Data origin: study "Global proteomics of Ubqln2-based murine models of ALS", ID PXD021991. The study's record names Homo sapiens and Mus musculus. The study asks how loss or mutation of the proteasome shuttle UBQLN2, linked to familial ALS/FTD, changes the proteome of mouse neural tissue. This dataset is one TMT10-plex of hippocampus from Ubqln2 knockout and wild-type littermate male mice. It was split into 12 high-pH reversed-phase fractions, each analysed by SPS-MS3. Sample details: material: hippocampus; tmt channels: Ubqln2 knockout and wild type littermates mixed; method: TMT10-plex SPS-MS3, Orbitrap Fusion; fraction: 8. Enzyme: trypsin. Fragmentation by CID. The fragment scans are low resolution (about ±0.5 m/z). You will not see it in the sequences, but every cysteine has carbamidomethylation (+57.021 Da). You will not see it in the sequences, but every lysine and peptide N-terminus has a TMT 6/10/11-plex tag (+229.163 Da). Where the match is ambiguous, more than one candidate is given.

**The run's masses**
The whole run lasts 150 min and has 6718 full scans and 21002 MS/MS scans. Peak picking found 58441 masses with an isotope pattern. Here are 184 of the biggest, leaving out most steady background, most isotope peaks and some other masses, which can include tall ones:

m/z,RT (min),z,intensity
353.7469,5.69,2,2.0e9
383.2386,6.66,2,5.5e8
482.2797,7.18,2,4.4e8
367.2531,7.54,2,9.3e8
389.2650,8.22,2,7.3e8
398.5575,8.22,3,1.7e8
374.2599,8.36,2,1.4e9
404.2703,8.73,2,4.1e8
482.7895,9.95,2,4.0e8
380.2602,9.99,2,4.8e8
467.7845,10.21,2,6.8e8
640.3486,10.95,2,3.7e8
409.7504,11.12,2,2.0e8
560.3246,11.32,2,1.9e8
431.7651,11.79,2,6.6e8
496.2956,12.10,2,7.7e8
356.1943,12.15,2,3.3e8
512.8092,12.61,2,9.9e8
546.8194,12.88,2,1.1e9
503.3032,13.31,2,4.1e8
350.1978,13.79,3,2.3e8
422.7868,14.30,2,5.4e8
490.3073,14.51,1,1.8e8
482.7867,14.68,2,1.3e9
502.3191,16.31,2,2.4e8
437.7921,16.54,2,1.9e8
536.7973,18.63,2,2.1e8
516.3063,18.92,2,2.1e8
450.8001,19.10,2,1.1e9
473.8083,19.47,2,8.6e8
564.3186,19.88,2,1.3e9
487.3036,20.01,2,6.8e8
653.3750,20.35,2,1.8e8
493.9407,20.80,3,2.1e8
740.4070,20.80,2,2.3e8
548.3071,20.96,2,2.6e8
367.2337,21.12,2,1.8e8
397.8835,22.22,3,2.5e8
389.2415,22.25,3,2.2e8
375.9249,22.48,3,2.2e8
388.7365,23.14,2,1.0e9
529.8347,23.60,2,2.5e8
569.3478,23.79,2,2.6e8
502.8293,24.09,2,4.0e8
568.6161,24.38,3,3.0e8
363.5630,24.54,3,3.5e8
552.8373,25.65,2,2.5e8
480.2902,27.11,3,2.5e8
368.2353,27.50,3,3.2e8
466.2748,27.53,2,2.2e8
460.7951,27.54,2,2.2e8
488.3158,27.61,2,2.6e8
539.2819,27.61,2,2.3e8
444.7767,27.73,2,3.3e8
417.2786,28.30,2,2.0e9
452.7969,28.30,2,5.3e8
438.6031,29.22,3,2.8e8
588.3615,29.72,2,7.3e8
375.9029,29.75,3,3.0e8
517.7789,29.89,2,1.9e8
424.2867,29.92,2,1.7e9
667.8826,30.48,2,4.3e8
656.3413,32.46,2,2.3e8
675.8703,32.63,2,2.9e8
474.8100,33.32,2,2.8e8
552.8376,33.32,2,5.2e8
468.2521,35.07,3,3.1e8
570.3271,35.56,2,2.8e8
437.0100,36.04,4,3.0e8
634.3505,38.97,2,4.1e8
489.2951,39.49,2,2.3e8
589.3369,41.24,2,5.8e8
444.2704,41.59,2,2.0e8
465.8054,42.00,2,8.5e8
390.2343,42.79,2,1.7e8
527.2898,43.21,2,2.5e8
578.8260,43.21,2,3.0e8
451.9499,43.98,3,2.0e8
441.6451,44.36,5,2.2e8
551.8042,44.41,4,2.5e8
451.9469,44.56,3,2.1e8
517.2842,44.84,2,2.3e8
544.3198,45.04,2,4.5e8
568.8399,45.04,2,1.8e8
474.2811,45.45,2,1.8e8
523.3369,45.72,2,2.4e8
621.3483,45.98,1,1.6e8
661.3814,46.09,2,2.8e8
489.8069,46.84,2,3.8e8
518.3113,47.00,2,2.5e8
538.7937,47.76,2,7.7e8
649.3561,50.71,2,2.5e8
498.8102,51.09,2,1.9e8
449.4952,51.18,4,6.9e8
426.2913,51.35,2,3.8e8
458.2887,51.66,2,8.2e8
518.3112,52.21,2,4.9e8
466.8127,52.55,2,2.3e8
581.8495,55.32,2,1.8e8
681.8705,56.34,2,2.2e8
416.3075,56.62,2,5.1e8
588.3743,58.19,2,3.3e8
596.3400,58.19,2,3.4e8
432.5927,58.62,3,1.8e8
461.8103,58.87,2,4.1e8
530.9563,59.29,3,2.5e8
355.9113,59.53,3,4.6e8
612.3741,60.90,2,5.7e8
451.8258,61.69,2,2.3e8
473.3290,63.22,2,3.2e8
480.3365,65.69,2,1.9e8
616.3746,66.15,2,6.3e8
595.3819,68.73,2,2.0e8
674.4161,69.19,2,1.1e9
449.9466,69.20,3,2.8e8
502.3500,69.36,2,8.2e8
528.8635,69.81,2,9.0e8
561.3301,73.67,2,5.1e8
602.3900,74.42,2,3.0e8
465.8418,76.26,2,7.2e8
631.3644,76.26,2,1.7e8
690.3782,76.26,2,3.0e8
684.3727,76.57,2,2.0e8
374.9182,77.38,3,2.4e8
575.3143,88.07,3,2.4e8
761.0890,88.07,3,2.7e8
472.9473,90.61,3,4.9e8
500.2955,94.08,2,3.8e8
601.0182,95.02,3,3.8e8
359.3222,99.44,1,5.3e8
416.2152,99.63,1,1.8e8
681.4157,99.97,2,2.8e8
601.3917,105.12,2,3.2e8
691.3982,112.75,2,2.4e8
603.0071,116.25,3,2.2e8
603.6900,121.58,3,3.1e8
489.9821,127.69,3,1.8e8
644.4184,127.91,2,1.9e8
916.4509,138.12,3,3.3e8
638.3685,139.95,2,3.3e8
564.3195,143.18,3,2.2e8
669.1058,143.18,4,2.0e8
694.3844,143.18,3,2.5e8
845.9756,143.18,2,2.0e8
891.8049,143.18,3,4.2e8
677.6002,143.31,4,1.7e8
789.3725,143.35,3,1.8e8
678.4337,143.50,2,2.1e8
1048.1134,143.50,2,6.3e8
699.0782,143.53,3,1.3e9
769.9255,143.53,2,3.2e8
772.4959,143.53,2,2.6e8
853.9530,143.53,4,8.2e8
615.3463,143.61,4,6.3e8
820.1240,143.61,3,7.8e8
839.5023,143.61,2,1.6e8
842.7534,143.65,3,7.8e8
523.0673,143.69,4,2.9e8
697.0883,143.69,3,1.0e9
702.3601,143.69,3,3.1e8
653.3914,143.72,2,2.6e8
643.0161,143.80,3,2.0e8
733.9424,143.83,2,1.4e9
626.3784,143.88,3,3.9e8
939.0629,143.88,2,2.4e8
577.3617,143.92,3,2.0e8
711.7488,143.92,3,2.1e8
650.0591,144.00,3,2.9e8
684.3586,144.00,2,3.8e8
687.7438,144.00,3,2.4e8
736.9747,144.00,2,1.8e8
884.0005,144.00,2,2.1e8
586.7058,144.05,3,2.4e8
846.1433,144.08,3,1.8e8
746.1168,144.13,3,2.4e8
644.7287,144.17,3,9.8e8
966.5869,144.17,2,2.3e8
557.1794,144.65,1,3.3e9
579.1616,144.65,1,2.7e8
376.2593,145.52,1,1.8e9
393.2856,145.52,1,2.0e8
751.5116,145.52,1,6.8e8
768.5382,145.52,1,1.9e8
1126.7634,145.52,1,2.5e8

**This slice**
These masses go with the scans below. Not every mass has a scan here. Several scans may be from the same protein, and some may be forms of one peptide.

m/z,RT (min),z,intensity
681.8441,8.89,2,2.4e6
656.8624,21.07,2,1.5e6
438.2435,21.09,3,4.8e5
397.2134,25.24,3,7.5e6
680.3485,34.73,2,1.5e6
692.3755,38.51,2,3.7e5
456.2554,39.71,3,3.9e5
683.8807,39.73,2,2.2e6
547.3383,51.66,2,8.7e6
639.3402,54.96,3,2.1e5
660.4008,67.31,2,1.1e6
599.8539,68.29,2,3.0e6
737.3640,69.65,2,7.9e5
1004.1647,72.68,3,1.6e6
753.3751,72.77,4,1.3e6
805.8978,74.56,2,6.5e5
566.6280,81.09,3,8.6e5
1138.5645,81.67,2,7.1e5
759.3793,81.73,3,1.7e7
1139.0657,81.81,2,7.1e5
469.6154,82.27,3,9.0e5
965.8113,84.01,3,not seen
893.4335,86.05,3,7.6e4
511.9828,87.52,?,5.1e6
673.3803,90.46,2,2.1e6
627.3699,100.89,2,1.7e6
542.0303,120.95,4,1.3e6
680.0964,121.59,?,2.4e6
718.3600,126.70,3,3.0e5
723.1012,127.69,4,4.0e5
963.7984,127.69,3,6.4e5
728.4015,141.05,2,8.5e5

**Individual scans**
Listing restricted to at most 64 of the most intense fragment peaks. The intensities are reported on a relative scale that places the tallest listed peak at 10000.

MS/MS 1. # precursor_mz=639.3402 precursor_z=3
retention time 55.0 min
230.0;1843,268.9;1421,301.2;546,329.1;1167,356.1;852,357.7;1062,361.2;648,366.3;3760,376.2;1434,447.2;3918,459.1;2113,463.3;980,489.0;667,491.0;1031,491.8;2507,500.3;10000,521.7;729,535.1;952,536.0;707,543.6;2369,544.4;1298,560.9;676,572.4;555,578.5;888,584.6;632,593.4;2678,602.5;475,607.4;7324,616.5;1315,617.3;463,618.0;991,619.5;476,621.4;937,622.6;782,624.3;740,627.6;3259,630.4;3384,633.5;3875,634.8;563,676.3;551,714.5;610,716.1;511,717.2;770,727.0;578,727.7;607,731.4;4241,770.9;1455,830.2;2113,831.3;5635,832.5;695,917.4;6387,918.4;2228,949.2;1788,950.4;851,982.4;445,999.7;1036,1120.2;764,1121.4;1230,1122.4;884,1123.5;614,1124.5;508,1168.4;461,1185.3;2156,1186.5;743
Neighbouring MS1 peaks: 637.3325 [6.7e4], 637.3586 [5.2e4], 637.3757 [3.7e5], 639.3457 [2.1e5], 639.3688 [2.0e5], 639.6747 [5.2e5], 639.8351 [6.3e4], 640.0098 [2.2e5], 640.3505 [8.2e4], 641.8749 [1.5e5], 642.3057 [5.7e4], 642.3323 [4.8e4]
Interpretation: VCNGGISPGNPGNSK
Estimated confidence: 0.99
Runners-up: -
From: Inactive tyrosine-protein kinase PEAK1 (Peak1, Q69Z38)
Annotated peaks:
- a1, 301.2
- b1, 329.1
- y5 2+, 366.3
- y1, 376.2
- b7 2+, 459.1
- y2, 463.3
- y8 2+, 500.3
- y9 2+, 543.6
- b10 2+, 593.4
- prec-H2O 3+, 633.5
- y13 2+, 714.5
- b5, 717.2
- y5, 731.4
- b14 2+, 770.9
- b7, 917.4
- b7 isotope, 918.4

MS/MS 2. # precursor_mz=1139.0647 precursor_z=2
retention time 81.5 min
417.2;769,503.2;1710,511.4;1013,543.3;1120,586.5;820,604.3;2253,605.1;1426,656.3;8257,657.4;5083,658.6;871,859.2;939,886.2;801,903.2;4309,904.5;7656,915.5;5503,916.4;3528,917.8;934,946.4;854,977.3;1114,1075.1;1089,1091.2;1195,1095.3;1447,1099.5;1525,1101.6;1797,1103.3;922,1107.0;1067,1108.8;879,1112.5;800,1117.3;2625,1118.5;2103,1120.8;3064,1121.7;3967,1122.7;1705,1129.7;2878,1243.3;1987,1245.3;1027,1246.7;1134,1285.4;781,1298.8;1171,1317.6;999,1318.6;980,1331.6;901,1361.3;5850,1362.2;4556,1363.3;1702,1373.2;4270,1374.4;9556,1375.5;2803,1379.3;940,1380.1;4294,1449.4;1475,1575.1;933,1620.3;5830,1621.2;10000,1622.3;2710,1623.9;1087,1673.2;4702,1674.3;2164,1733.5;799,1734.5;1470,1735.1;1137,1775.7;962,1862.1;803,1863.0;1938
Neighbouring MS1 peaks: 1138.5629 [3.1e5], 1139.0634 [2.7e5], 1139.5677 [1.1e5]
Interpretation: SVSTPSDAGSQDSGDLGPLTR picked at isotope +1
Estimated confidence: 0.90
Runners-up: -
From: Cytoplasmic dynein 1 intermediate chain 1 (Dync1i1, O88485)
Annotated peaks:
- b3, 503.2
- y5, 543.3
- b4, 604.3
- y6, 656.3
- b7, 903.2
- y9, 915.5
- y9 isotope, 916.4
- a8, 946.4
- b10, 1118.5
- prec-H2O 2+, 1129.7
- y12, 1245.3
- b11, 1246.7
- y13-NH3, 1285.4
- b12, 1361.3
- b12 isotope, 1362.2
- b16, 1733.5

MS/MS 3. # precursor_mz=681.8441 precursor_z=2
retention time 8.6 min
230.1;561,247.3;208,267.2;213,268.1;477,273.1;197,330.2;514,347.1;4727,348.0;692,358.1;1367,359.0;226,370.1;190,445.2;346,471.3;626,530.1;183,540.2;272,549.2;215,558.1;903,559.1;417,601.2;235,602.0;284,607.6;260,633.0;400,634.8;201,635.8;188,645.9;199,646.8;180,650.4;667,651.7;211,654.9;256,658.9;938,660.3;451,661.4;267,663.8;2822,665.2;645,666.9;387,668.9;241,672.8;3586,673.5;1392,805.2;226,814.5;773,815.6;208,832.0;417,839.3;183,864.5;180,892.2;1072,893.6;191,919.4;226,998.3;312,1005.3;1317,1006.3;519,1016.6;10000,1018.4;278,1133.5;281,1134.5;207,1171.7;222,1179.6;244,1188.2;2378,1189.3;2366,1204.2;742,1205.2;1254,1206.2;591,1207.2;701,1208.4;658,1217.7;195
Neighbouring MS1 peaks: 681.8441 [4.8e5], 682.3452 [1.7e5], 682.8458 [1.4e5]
Interpretation: QLSQQSDGDR
Estimated confidence: 0.99
Runners-up: -
From: Exocyst complex component 8 (Exoc8, Q6PGF7)
Annotated peaks:
- y3, 347.1
- b1, 358.1
- b1 isotope, 359.0
- y4-NH3, 445.2
- b2, 471.3
- b3-H2O, 540.2
- y5, 549.2
- b3, 558.1
- b3 isotope, 559.1
- prec-H2O 2+, 672.8
- y7, 805.2
- b5, 814.5
- b5 isotope, 815.6
- y8, 892.2
- b7-H2O, 998.3
- y9, 1005.3
- y9 isotope, 1006.3
- b7, 1016.6
- b9, 1188.2

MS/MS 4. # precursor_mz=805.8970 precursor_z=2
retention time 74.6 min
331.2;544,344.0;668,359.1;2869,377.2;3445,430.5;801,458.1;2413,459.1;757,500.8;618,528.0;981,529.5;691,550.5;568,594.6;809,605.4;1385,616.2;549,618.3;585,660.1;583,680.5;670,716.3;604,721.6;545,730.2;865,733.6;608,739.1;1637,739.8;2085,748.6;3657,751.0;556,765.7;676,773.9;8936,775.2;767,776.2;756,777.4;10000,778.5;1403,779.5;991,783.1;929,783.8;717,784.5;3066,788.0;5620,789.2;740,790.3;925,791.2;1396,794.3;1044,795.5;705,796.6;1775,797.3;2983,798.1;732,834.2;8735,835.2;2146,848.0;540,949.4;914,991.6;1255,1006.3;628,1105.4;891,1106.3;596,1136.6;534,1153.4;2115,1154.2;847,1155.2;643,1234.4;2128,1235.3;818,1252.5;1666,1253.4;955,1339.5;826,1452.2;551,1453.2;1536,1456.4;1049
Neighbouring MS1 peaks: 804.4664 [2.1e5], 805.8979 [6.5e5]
Interpretation: EVFGDTLNESRD
Estimated confidence: 0.99
Runners-up: -
From: BTB/POZ domain-containing protein KCTD12 (Kctd12, Q6WVG3) (or a close relative)
Annotated peaks:
- a1, 331.2
- b1, 359.1
- y3, 377.2
- b2, 458.1
- b2 isotope, 459.1
- b3, 605.4
- y6-NH3, 716.3
- b5, 777.4
- b5 isotope, 778.5
- prec-H2O 2+, 796.6
- y7, 834.2
- y7 isotope, 835.2
- y8, 949.4
- b7, 991.6
- y9, 1006.3
- b8, 1105.4
- b8 isotope, 1106.3
- y10, 1153.4
- y10 isotope, 1154.2
- b9, 1234.4
- b9 isotope, 1235.3
- y11, 1252.5
- y11 isotope, 1253.4

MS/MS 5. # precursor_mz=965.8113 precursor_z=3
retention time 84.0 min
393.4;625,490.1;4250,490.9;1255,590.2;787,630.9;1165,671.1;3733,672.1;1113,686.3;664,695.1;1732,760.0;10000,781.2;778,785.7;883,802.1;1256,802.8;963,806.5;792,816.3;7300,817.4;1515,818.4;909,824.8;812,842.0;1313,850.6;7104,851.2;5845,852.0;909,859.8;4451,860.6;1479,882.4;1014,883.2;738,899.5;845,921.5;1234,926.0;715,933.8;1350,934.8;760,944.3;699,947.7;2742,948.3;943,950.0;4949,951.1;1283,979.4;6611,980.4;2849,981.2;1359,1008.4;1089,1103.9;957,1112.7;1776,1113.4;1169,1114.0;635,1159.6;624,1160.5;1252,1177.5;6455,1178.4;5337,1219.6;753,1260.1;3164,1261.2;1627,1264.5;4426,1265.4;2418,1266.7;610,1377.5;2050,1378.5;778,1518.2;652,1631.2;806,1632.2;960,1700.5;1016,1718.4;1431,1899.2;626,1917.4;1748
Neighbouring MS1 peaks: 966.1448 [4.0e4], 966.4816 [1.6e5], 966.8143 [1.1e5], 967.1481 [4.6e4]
Interpretation: SNSQCDSHDEEISPTPPNPVVK
Estimated confidence: 0.99
Runners-up: -
From: cAMP-dependent protein kinase type I-beta regulatory subunit (Prkar1b, P12849)
Annotated peaks:
- y5 2+, 393.4
- a3, 490.1
- b9 2+, 630.9
- y4, 671.1
- y4 isotope, 672.1
- b10 2+, 695.1
- b11 2+, 760.0
- b12 2+, 816.3
- b13-H2O 2+, 850.6
- b13 2+, 859.8
- y6, 882.4
- y6 isotope, 883.2
- b14-H2O 2+ or b14-NH3 2+, 899.5
- y15 2+, 944.3
- b15-H2O 2+ or b15-NH3 2+, 950.0
- y7, 979.4
- y7 isotope, 980.4
- b7, 1008.4
- b18-H2O 2+, 1103.9
- b18 2+, 1112.7
- y9-H2O, 1159.6
- y9, 1177.5
- y9 isotope, 1178.4
- b9, 1260.1
- b9 isotope, 1261.2
- y10, 1264.5
- y10 isotope, 1265.4
- y11, 1377.5
- y11 isotope, 1378.5
- b11, 1518.2
- b13-H2O, 1700.5
- b13, 1718.4

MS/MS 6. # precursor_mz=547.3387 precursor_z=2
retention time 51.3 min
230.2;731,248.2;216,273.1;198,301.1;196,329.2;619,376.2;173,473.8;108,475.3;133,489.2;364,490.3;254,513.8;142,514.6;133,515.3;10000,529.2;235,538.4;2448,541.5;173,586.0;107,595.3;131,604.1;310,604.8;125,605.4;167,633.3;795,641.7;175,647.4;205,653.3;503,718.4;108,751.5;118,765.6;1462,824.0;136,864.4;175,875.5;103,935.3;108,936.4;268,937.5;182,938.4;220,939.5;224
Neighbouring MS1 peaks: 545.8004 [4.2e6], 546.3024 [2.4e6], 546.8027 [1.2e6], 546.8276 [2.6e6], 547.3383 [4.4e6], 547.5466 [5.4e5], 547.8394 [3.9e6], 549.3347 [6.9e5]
Interpretation: no peptide assigned

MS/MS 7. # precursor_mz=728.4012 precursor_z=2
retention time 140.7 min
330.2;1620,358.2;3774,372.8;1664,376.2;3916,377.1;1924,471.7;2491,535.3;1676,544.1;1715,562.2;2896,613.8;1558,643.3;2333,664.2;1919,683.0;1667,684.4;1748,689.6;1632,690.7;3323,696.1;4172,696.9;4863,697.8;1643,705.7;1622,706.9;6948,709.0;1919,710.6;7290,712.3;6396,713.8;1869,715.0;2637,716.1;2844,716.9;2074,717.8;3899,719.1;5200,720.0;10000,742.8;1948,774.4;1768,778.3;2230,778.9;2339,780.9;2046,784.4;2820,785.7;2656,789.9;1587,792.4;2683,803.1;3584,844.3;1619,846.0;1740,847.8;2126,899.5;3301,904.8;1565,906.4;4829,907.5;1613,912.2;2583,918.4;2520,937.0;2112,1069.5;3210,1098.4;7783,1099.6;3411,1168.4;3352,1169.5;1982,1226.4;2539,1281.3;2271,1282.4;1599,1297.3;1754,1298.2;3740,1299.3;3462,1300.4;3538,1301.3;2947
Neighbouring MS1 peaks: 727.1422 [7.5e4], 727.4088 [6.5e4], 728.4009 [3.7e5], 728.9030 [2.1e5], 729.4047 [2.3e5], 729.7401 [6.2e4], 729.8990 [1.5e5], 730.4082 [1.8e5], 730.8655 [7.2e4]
Interpretation: QWTFNYVLR
Estimated confidence: 0.99
Runners-up: -
From: Rab-like protein 6 (Rabl6, Q5U3K5)
Annotated peaks:
- a1, 330.2
- b1, 358.2
- y5, 664.2
- prec-H2O 2+, 719.1
- b4-H2O, 774.4
- b4, 792.4
- b5, 906.4
- b5 isotope, 907.5
- b6, 1069.5
- y8, 1098.4

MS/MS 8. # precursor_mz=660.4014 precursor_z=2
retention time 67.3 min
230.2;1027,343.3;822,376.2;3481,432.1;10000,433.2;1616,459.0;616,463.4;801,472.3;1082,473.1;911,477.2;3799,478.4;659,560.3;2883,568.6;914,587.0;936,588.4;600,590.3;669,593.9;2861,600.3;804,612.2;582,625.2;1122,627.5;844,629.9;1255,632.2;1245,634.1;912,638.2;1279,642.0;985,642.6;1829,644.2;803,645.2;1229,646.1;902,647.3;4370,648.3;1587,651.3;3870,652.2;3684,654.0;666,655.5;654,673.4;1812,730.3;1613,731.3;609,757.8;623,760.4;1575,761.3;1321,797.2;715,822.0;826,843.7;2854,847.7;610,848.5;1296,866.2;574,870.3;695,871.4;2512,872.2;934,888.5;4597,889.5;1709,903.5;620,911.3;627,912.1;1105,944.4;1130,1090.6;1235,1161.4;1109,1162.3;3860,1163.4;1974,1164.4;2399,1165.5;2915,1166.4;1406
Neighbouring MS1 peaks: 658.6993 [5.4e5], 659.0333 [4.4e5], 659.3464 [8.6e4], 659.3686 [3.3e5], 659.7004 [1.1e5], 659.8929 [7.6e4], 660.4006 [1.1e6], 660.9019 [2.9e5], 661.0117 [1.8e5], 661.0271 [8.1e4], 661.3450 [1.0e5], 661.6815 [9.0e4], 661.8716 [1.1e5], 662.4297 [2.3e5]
Interpretation: SDQLGITK
Estimated confidence: 0.99
Runners-up: -
From: Nuclear protein MDM1 (Mdm1, Q9D067)
Annotated peaks:
- y1, 376.2
- b2, 432.1
- b2 isotope, 433.2
- y2, 477.2
- y2 isotope, 478.4
- b3, 560.3
- y3, 590.3
- y4, 647.3
- y4 isotope, 648.3
- prec-H2O 2+, 651.3
- b4, 673.4
- b5, 730.3
- b5 isotope, 731.3
- y5, 760.4
- y6-NH3, 871.4
- y6, 888.5
- y6 isotope, 889.5
- b7, 944.4

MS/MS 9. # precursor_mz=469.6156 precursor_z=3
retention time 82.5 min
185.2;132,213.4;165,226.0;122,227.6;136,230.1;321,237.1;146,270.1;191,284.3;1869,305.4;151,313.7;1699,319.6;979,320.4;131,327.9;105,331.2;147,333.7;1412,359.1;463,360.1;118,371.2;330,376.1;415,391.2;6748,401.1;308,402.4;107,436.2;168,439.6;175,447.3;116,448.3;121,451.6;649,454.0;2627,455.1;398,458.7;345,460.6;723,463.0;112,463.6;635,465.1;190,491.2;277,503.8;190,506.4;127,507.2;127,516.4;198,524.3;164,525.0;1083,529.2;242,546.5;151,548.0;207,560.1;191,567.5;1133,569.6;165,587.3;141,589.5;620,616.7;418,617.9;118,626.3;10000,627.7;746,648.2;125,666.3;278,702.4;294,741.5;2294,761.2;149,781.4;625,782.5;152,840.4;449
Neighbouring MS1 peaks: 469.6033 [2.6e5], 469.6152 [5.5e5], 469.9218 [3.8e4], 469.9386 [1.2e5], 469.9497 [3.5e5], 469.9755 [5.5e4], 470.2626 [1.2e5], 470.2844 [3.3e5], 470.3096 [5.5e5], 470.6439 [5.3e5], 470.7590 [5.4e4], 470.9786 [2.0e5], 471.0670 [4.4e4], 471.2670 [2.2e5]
Interpretation: SHLVDPQILR
Estimated confidence: 0.99
Runners-up: -
From: Inactive tyrosine-protein kinase PEAK1 (Peak1, Q69Z38)
Annotated peaks:
- b3 2+, 284.3
- y5 2+, 313.7
- b4 2+, 333.7
- y6 2+, 371.2
- b5 2+, 391.2
- y3, 401.1
- b2, 454.0
- b2 isotope, 455.1
- prec-H2O 3+, 463.6
- y4, 529.2
- b3, 567.5
- y5, 626.3
- b4, 666.3
- y6, 741.5
- b5, 781.4
- b5 isotope, 782.5
- y7, 840.4

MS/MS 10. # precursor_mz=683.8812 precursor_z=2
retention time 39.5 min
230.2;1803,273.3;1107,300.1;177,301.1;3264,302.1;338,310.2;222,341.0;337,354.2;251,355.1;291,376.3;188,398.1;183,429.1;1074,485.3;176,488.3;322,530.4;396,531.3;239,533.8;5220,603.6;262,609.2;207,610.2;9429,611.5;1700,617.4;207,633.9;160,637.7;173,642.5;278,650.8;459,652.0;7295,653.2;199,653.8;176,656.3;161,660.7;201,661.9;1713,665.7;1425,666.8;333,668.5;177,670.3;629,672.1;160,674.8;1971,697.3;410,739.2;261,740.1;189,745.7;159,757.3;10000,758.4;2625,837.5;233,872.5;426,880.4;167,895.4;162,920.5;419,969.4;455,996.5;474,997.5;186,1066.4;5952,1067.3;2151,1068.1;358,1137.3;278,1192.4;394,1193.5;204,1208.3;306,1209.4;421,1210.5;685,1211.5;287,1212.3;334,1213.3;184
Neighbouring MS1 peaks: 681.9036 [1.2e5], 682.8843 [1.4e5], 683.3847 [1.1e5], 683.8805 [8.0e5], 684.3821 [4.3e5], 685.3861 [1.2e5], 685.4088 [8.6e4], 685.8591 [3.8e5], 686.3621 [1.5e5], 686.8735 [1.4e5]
Interpretation: APPDSPTTPVR
Estimated confidence: 0.99
Runners-up: -
From: Tau-tubulin kinase 1 (Ttbk1, Q6PCN3)
Annotated peaks:
- a1, 273.3
- b1, 301.1
- y3-NH3, 354.2
- y10 2+, 533.8
- b4, 610.2
- y6, 670.3
- prec-H2O 2+, 674.8
- b5, 697.3
- y7, 757.3
- y7 isotope, 758.4
- y8, 872.5
- b7, 895.4
- y9, 969.4
- b8, 996.5
- b8 isotope, 997.5
- y10, 1066.4
- y10 isotope, 1067.3

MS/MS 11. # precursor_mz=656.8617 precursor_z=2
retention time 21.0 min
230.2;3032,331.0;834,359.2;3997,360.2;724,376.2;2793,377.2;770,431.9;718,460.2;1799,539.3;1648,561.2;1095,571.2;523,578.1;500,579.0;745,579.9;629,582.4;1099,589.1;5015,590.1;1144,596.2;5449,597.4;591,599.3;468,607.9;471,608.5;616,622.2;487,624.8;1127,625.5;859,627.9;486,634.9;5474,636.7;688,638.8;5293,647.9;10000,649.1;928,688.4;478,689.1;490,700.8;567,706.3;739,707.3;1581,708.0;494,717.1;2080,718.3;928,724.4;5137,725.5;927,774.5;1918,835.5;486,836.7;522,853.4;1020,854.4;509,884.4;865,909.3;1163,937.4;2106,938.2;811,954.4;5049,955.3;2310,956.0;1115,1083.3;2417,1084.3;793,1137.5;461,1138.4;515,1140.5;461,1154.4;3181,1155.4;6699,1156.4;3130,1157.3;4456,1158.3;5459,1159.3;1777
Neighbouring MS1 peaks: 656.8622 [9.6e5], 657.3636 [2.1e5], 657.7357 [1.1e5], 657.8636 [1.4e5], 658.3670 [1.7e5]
Interpretation: ETEQGYK
Estimated confidence: 0.99
Runners-up: -
From: Echinoderm microtubule-associated protein-like 6 (Eml6, Q5SQM0) (or a close relative)
Annotated peaks:
- a1, 331.0
- b1, 359.2
- b1 isotope, 360.2
- y1, 376.2
- y1 isotope, 377.2
- b2, 460.2
- y2, 539.3
- a3, 561.2
- b3-H2O, 571.2
- b3, 589.1
- b3 isotope, 590.1
- y3, 596.2
- y3 isotope, 597.4
- prec-H2O 2+, 647.9
- y4-H2O, 706.3
- y4-NH3, 707.3
- b4, 717.1
- b4 isotope, 718.3
- y4, 724.4
- y4 isotope, 725.5
- b5, 774.5
- y5-H2O, 835.5
- y5, 853.4
- y5 isotope, 854.4
- b6, 937.4
- b6 isotope, 938.2
- y6, 954.4
- y6 isotope, 955.3

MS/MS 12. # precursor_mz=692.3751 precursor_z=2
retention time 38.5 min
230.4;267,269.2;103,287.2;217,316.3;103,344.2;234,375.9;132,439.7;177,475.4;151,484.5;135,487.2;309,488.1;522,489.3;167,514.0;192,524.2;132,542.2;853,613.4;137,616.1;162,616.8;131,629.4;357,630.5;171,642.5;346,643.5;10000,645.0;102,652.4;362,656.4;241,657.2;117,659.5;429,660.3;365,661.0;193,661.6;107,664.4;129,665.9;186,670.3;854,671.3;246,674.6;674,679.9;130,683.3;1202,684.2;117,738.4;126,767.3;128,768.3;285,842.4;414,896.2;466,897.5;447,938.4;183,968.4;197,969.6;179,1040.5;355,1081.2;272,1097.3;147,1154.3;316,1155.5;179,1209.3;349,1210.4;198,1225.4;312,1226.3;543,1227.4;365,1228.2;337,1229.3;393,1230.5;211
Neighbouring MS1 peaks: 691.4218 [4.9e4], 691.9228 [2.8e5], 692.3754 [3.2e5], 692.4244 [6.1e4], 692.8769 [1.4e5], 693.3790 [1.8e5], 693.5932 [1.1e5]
Interpretation: GGPTPQ(+0.98)EAIQR
Estimated confidence: 0.95
Runners-up: -
From: Charged multivesicular body protein 4b (Chmp4b, Q9D8B3)
Annotated peaks:
- b1, 287.2
- b2, 344.2
- y4, 487.2
- b4, 542.2
- prec-H2O 2+, 683.3
- b6, 768.3
- y7, 842.4
- y9, 1040.5

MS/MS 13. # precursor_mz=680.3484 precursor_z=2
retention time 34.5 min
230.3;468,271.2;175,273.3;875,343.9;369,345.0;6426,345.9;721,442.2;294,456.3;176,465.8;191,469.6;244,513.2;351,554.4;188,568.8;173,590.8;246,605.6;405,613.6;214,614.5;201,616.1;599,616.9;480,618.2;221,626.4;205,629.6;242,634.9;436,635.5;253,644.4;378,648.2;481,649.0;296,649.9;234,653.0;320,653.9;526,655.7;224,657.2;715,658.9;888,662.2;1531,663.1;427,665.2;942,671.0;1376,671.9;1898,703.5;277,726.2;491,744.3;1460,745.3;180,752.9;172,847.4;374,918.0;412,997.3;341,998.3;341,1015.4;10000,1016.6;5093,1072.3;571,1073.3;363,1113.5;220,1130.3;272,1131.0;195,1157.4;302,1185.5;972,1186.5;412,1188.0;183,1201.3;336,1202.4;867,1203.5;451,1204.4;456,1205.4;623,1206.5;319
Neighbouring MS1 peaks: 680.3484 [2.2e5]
Interpretation: DPAGSSPCALR
Estimated confidence: 0.99
Runners-up: -
From: non-specific serine/threonine protein kinase (Lmtk3, A0A3B2WCD2)
Annotated peaks:
- b1, 345.0
- b2, 442.2
- b3, 513.2
- b5, 657.2
- prec-H2O 2+, 671.0
- b6-H2O, 726.2
- b6, 744.3
- b6 isotope, 745.3
- y8, 847.4
- y10-H2O, 997.3
- y10-NH3, 998.3
- y10, 1015.4
- y10 isotope, 1016.6
- b9, 1072.3
- b9 isotope, 1073.3
- b10, 1185.5
- b10 isotope, 1186.5

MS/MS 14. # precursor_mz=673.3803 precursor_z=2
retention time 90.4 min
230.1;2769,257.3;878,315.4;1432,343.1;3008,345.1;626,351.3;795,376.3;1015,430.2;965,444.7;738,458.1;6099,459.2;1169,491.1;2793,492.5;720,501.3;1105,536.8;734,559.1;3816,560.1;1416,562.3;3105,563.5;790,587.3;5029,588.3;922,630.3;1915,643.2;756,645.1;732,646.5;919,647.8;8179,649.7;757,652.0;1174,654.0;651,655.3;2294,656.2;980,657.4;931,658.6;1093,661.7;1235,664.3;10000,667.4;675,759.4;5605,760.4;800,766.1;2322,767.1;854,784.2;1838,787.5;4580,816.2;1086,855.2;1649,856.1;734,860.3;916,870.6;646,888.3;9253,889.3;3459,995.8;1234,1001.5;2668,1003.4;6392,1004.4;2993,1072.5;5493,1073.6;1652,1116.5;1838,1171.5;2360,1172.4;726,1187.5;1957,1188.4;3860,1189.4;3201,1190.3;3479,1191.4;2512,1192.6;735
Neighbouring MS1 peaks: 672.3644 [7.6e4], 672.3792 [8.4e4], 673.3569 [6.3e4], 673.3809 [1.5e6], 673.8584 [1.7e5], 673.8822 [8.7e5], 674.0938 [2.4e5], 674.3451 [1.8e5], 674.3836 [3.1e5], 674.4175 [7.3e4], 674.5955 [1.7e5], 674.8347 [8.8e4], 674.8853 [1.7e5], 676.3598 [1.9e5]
Interpretation: LSEAEELAVR
Estimated confidence: 0.99
Runners-up: -
From: Peroxisome assembly protein 26 (Pex26, Q8BGI5)
Annotated peaks:
- b1, 343.1
- y3, 345.1
- b2, 430.2
- y4, 458.1
- y4 isotope, 459.2
- b3, 559.1
- b3 isotope, 560.1
- y5, 587.3
- y5 isotope, 588.3
- b4, 630.3
- prec-H2O 2+, 664.3
- b5, 759.4
- b5 isotope, 760.4
- y7, 787.5
- a6, 860.3
- b6, 888.3
- b6 isotope, 889.3
- b7, 1001.5
- y9, 1003.4
- y9 isotope, 1004.4
- b8, 1072.5
- b8 isotope, 1073.6
- b9, 1171.5
- b9 isotope, 1172.4

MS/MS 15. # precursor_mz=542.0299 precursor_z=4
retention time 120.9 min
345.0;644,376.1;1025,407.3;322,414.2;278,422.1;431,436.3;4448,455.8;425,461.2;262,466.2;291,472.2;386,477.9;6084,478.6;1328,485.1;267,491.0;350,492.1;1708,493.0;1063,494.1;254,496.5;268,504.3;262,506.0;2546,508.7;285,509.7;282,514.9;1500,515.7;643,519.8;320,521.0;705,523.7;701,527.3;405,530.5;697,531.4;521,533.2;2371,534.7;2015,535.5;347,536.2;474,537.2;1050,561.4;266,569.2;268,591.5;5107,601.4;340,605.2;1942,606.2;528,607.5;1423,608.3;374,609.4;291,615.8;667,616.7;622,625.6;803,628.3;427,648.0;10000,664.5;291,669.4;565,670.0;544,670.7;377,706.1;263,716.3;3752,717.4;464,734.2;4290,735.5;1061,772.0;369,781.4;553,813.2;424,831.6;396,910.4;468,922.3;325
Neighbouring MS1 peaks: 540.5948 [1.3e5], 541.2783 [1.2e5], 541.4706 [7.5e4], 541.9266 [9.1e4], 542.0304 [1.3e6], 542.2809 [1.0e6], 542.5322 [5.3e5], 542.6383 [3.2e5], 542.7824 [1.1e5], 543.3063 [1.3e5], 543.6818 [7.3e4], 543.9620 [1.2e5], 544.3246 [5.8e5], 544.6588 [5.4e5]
Interpretation: DFIEHLDRPPGSSYFR
Estimated confidence: 0.99
Runners-up: -
From: Rab-like protein 6 (Rabl6, Q5U3K5)
Annotated peaks:
- b1, 345.0
- b5 2+, 436.3
- y12 3+, 477.9
- y3, 485.1
- b2, 492.1
- y10 2+, 591.5
- b3, 605.2
- b3 isotope, 606.2
- y15 3+, 607.5
- y11 2+, 648.0
- y12 2+ or y6, 716.3
- b4, 734.2
- y7, 813.2
- y8, 910.4
- b14 2+, 922.3

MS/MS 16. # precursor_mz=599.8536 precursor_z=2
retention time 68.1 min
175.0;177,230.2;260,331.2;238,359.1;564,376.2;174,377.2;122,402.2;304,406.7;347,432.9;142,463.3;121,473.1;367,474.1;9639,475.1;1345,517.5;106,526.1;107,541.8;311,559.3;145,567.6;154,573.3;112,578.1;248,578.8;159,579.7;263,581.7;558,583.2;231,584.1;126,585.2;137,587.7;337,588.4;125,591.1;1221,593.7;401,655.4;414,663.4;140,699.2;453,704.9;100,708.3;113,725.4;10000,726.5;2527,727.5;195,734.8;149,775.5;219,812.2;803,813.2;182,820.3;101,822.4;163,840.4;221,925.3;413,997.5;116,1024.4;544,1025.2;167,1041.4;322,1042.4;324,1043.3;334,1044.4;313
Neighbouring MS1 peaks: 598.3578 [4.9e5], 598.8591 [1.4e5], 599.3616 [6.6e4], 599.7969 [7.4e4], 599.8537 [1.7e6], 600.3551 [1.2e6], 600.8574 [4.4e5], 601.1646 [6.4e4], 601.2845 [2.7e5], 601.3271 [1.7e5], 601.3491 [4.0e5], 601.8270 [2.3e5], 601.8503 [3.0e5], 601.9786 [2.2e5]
Interpretation: EDPQLLVR
Estimated confidence: 0.99
Runners-up: -
From: Acetylcholinesterase (Ache, P21836)
Annotated peaks:
- a1, 331.2
- b1, 359.1
- b2, 474.1
- b2 isotope, 475.1
- b4, 699.2
- y6, 725.4
- y6 isotope, 726.5
- b5, 812.2
- b5 isotope, 813.2
- y7, 840.4
- b6, 925.3
- b7, 1024.4
- b7 isotope, 1025.2

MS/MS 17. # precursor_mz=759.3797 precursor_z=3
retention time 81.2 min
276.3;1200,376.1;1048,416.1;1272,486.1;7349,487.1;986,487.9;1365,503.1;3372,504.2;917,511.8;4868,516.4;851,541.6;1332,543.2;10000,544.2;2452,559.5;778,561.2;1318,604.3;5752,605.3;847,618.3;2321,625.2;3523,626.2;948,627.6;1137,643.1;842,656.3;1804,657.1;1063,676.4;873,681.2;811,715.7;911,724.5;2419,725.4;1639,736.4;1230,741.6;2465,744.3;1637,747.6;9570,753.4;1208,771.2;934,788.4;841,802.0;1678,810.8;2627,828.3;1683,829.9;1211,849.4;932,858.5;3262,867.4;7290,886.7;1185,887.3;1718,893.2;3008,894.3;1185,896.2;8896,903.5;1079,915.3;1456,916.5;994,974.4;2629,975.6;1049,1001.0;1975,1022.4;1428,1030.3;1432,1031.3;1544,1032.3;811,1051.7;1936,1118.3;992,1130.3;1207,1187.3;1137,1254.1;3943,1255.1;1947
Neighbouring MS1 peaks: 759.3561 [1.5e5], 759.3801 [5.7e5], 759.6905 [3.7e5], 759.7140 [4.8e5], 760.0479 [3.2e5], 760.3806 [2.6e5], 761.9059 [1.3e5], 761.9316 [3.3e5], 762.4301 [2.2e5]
Interpretation: SVSTPSDAGSQDSGDLGPLTR
Estimated confidence: 0.99
Runners-up: -
From: Cytoplasmic dynein 1 intermediate chain 1 (Dync1i1, O88485)
Annotated peaks:
- b2, 416.1
- y4, 486.1
- y4 isotope, 487.1
- b3, 503.1
- b3 isotope, 504.2
- y5, 543.2
- y5 isotope, 544.2
- b10 2+, 559.5
- b4, 604.3
- b4 isotope, 605.3
- y6, 656.3
- b12 2+, 681.2
- b13-H2O 2+, 715.7
- y16 2+ or b6, 788.4
- b15-H2O 2+, 802.0
- b15 2+, 810.8
- y8, 828.3
- b16-H2O 2+, 858.5
- b16 2+, 867.4
- b17 2+, 896.2
- y9, 915.3
- y9 isotope, 916.5
- b8, 974.4
- b19 2+, 1001.0
- y10, 1030.3
- b9, 1031.3
- b9 isotope, 1032.3

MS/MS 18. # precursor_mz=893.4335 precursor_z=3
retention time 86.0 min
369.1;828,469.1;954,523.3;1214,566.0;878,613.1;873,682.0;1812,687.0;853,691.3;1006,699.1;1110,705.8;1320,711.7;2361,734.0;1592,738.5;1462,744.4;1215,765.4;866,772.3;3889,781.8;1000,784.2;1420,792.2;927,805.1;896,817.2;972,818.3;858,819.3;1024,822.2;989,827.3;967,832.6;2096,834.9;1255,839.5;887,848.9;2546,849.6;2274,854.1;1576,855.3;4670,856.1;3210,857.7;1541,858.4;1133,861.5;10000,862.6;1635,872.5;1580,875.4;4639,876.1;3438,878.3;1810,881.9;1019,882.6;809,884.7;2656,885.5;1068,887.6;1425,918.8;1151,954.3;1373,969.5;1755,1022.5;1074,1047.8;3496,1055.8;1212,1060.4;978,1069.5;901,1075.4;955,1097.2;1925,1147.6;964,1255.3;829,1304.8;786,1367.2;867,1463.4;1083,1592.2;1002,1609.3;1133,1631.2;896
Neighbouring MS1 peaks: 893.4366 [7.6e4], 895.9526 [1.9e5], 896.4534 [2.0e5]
Interpretation: RLNDNGGLPPVSVDTEESHDSNP
Estimated confidence: 0.90
Runners-up: -
From: Neuronal-specific septin-3 (Septin3, Q9Z1S5)
Annotated peaks:
- y10 2+, 566.0
- b11 2+, 682.0
- b21 3+, 817.2
- b14 2+, 832.6
- b22 3+, 855.3
- y16 2+, 861.5
- prec-H2O 3+, 887.6
- y18 2+, 918.8
- b18 2+, 1055.8
- b8, 1069.5

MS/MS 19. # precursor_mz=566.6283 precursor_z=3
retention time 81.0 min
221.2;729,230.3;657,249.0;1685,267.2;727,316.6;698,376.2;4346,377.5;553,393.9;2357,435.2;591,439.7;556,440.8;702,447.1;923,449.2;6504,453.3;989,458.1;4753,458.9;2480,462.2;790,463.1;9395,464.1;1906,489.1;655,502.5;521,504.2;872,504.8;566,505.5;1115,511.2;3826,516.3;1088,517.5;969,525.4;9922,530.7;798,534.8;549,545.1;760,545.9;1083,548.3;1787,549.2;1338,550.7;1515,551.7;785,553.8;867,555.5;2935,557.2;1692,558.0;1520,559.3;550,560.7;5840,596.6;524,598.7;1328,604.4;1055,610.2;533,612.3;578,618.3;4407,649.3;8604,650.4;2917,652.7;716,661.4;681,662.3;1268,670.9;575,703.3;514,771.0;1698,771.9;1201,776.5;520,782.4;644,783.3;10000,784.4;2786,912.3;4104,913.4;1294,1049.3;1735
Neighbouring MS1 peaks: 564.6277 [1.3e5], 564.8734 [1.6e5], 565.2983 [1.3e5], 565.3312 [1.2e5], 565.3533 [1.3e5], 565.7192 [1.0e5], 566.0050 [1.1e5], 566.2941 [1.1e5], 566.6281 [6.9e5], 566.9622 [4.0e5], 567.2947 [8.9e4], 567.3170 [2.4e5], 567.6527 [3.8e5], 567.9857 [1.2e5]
Interpretation: QFYDEHWSK
Estimated confidence: 0.99
Runners-up: -
From: Cytoplasmic dynein 1 intermediate chain 1 (Dync1i1, O88485)
Annotated peaks:
- y1, 376.2
- y4 2+, 393.9
- y5-H2O 2+, 449.2
- y5 2+, 458.1
- y2, 463.1
- y2 isotope, 464.1
- b6 2+, 525.4
- prec-H2O 3+, 560.7
- b7 2+, 618.3
- y3, 649.3
- y3 isotope, 650.4
- b8-H2O 2+, 652.7
- y8 2+, 670.9
- b4, 783.3
- b4 isotope, 784.4
- b5, 912.3
- b5 isotope, 913.4
- b6, 1049.3

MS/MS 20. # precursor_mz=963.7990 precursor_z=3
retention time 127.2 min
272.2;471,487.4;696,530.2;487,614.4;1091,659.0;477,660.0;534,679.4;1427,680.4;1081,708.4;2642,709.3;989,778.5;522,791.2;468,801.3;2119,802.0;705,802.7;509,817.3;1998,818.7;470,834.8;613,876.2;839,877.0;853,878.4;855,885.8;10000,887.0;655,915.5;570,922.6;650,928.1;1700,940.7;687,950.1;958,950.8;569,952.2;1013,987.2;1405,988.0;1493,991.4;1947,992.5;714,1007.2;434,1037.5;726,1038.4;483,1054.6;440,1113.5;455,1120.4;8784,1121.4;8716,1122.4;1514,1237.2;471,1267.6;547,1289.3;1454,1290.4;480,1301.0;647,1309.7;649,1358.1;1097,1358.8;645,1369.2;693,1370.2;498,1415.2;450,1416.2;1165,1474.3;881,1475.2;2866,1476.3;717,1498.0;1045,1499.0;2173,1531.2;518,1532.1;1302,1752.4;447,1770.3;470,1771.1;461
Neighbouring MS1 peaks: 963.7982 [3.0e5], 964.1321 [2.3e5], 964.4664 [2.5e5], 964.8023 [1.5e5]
Interpretation: AELAYTLEPAGEGPGGCGLGTEEEPR
Estimated confidence: 0.90
Runners-up: -
From: Transmembrane protein 132A (Tmem132a, Q922P8)
Annotated peaks:
- y4, 530.2
- b4, 614.4
- y5, 659.0
- y13 2+, 679.4
- y14 2+, 708.4
- y16 2+, 801.3
- y7, 817.3
- y18-H2O 2+, 876.2
- b6, 878.4
- y18 2+, 885.8
- y19-H2O 2+, 940.7
- y19 2+, 950.1
- b17 2+, 952.2
- y9, 987.2
- b7, 991.4
- b7 isotope, 992.5
- b8, 1120.4
- b24 2+, 1309.7
- b25 2+, 1358.1

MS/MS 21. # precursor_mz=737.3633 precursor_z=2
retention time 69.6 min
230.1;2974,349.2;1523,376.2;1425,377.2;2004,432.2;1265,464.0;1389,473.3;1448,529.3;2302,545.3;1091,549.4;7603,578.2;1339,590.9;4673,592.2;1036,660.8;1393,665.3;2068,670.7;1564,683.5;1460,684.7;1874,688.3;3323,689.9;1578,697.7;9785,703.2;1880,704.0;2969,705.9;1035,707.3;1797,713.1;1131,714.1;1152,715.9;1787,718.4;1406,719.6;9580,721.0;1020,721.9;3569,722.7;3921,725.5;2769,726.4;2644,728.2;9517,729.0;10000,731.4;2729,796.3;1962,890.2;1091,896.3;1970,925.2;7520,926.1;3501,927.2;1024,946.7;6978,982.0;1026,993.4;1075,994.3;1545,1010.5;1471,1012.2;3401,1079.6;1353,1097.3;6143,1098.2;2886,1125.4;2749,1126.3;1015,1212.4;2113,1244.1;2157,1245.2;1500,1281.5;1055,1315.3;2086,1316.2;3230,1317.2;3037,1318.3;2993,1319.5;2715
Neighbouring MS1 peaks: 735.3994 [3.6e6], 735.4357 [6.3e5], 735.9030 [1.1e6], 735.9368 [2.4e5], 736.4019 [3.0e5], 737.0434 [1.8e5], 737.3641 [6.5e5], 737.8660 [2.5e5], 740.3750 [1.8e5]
Interpretation: FSNSMESLSSR
Estimated confidence: 0.99
Runners-up: -
From: Inactive tyrosine-protein kinase PEAK1 (Peak1, Q69Z38)
Annotated peaks:
- y3 or a1, 349.2
- b1, 377.2
- b2, 464.0
- y10 2+ or y5, 549.4
- b3, 578.2
- b4, 665.3
- prec-H2O 2+, 728.2
- prec-NH3 2+, 729.0
- b5, 796.3
- y8, 896.3
- b6, 925.2
- b6 isotope, 926.1
- b7-H2O, 994.3
- y9, 1010.5
- b7, 1012.2
- y10, 1097.3
- y10 isotope, 1098.2
- b8, 1125.4
- b8 isotope, 1126.3
- b9, 1212.4
- b10-H2O, 1281.5

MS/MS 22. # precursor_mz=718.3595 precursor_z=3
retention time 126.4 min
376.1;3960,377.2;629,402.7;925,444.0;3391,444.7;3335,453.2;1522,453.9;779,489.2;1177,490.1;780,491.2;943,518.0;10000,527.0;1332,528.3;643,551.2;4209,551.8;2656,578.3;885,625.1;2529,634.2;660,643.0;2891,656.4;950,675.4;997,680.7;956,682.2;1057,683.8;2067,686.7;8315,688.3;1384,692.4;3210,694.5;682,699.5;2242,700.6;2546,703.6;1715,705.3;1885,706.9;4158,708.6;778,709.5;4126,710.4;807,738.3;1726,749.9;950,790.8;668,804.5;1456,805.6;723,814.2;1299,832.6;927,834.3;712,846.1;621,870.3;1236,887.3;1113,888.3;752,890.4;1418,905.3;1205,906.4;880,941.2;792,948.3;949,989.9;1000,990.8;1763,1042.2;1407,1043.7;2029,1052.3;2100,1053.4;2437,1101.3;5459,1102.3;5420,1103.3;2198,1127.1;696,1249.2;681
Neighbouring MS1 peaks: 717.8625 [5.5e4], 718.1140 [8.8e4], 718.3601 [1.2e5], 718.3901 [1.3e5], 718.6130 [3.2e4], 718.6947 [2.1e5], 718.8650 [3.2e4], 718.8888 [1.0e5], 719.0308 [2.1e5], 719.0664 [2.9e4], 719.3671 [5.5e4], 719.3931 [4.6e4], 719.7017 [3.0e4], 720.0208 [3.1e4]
Interpretation: SYPQVTFPEDDEEIVR
Estimated confidence: 0.90
Runners-up: -
From: Sprouty-related, EVH1 domain-containing protein 2 (Spred2, Q924S7)
Annotated peaks:
- y9 2+, 551.2
- y10 2+, 625.1
- y11 2+, 675.4
- b4-NH3 or b10-H2O 2+, 688.3
- b4, 705.3
- b5, 804.5
- b5 isotope, 805.6
- b6, 905.3
- b6 isotope, 906.4
- b15 2+, 989.9
- b7, 1052.3
- y9, 1101.3

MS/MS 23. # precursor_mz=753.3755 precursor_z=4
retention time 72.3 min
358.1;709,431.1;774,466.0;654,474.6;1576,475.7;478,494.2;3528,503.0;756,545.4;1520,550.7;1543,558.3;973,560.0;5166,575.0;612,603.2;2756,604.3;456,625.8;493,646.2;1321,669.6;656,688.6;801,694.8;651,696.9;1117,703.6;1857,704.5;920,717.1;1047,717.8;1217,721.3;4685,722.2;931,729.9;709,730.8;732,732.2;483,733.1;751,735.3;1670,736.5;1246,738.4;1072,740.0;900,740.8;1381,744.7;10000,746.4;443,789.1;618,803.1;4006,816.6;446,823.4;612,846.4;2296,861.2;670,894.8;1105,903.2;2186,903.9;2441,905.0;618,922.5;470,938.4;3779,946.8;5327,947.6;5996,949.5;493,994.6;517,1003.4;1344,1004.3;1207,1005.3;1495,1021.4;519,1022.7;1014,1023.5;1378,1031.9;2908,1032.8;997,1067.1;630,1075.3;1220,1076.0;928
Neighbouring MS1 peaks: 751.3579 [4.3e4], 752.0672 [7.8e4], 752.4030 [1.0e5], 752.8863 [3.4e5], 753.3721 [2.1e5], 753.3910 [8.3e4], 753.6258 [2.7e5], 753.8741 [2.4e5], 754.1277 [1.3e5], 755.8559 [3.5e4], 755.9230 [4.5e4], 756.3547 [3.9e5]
Interpretation: SEVTSQSGLSNSSDSLDSSTRPPSVTR
Estimated confidence: 0.90
Runners-up: -
From: Disks large-associated protein 4 (Dlgap4, B1AZP2)
Annotated peaks:
- y3-NH3, 358.1
- b3, 545.4
- b4, 646.2
- b5, 733.1
- b13-H2O 2+, 738.4
- y15 2+, 803.1
- y16 2+, 846.4
- y17 2+, 903.9
- y18 2+, 946.8
- y19 2+, 1003.4
- b8, 1005.3
- y20 2+, 1031.9
- y21 2+, 1075.3

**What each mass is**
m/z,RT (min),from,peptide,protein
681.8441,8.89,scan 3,QLSQQSDGDR,Exoc8
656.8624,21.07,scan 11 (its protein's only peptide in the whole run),ETEQGYK,Eml6 (or a close relative) (rests on one peptide)
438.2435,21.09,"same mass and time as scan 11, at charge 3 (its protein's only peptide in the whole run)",ETEQGYK,Eml6 (or a close relative) (rests on one peptide)
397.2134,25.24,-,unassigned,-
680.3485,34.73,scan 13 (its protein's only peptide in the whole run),DPAGSSPCALR,Lmtk3 (rests on one peptide)
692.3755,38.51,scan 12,GGPTPQ(+0.98)EAIQR,Chmp4b
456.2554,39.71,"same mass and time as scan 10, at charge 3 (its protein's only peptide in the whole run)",APPDSPTTPVR,Ttbk1 (rests on one peptide)
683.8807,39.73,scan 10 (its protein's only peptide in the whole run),APPDSPTTPVR,Ttbk1 (rests on one peptide)
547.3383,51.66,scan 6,unassigned,-
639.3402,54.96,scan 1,VCNGGISPGNPGNSK,Peak1
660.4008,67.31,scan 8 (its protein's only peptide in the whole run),SDQLGITK,Mdm1 (rests on one peptide)
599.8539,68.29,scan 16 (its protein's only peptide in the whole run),EDPQLLVR,Ache (rests on one peptide)
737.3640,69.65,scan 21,FSNSMESLSSR,Peak1
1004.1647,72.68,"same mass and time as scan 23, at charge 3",SEVTSQSGLSNSSDSLDSSTRPPSVTR,Dlgap4
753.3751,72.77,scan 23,SEVTSQSGLSNSSDSLDSSTRPPSVTR,Dlgap4
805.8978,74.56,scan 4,EVFGDTLNESRD,Kctd12 (or a close relative)
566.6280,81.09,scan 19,QFYDEHWSK,Dync1i1
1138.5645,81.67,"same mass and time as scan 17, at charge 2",SVSTPSDAGSQDSGDLGPLTR,Dync1i1
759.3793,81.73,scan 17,SVSTPSDAGSQDSGDLGPLTR,Dync1i1
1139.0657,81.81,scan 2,SVSTPSDAGSQDSGDLGPLTR picked at isotope +1,Dync1i1
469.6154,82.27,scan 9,SHLVDPQILR,Peak1
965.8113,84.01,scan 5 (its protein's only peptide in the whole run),SNSQCDSHDEEISPTPPNPVVK,Prkar1b (rests on one peptide)
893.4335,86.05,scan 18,RLNDNGGLPPVSVDTEESHDSNP,Septin3
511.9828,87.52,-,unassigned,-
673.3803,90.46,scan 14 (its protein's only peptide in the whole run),LSEAEELAVR,Pex26 (rests on one peptide)
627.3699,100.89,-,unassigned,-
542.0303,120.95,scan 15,DFIEHLDRPPGSSYFR,Rabl6
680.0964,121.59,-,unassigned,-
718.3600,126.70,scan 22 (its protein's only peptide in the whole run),SYPQVTFPEDDEEIVR,Spred2 (rests on one peptide)
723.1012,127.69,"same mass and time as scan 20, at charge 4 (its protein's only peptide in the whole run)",AELAYTLEPAGEGPGGCGLGTEEEPR,Tmem132a (rests on one peptide)
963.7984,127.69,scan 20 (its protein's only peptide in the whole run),AELAYTLEPAGEGPGGCGLGTEEEPR,Tmem132a (rests on one peptide)
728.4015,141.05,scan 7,QWTFNYVLR,Rabl6

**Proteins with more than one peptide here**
- Scans 1, 9 and 21: 3 peptides of Inactive tyrosine-protein kinase PEAK1 (Peak1, Q69Z38). These scans cover residues 365-379, 1236-1246 and 1552-1561 of its 1735 residues.
- Scans 2, 17 and 19: 2 peptides of Cytoplasmic dynein 1 intermediate chain 1 (Dync1i1, O88485). These scans cover residues 85-105 and 261-269 of its 628 residues.
- Scans 7 and 15: 2 peptides of Rab-like protein 6 (Rabl6, Q5U3K5). These scans cover residues 152-160 and 193-208 of its 725 residues.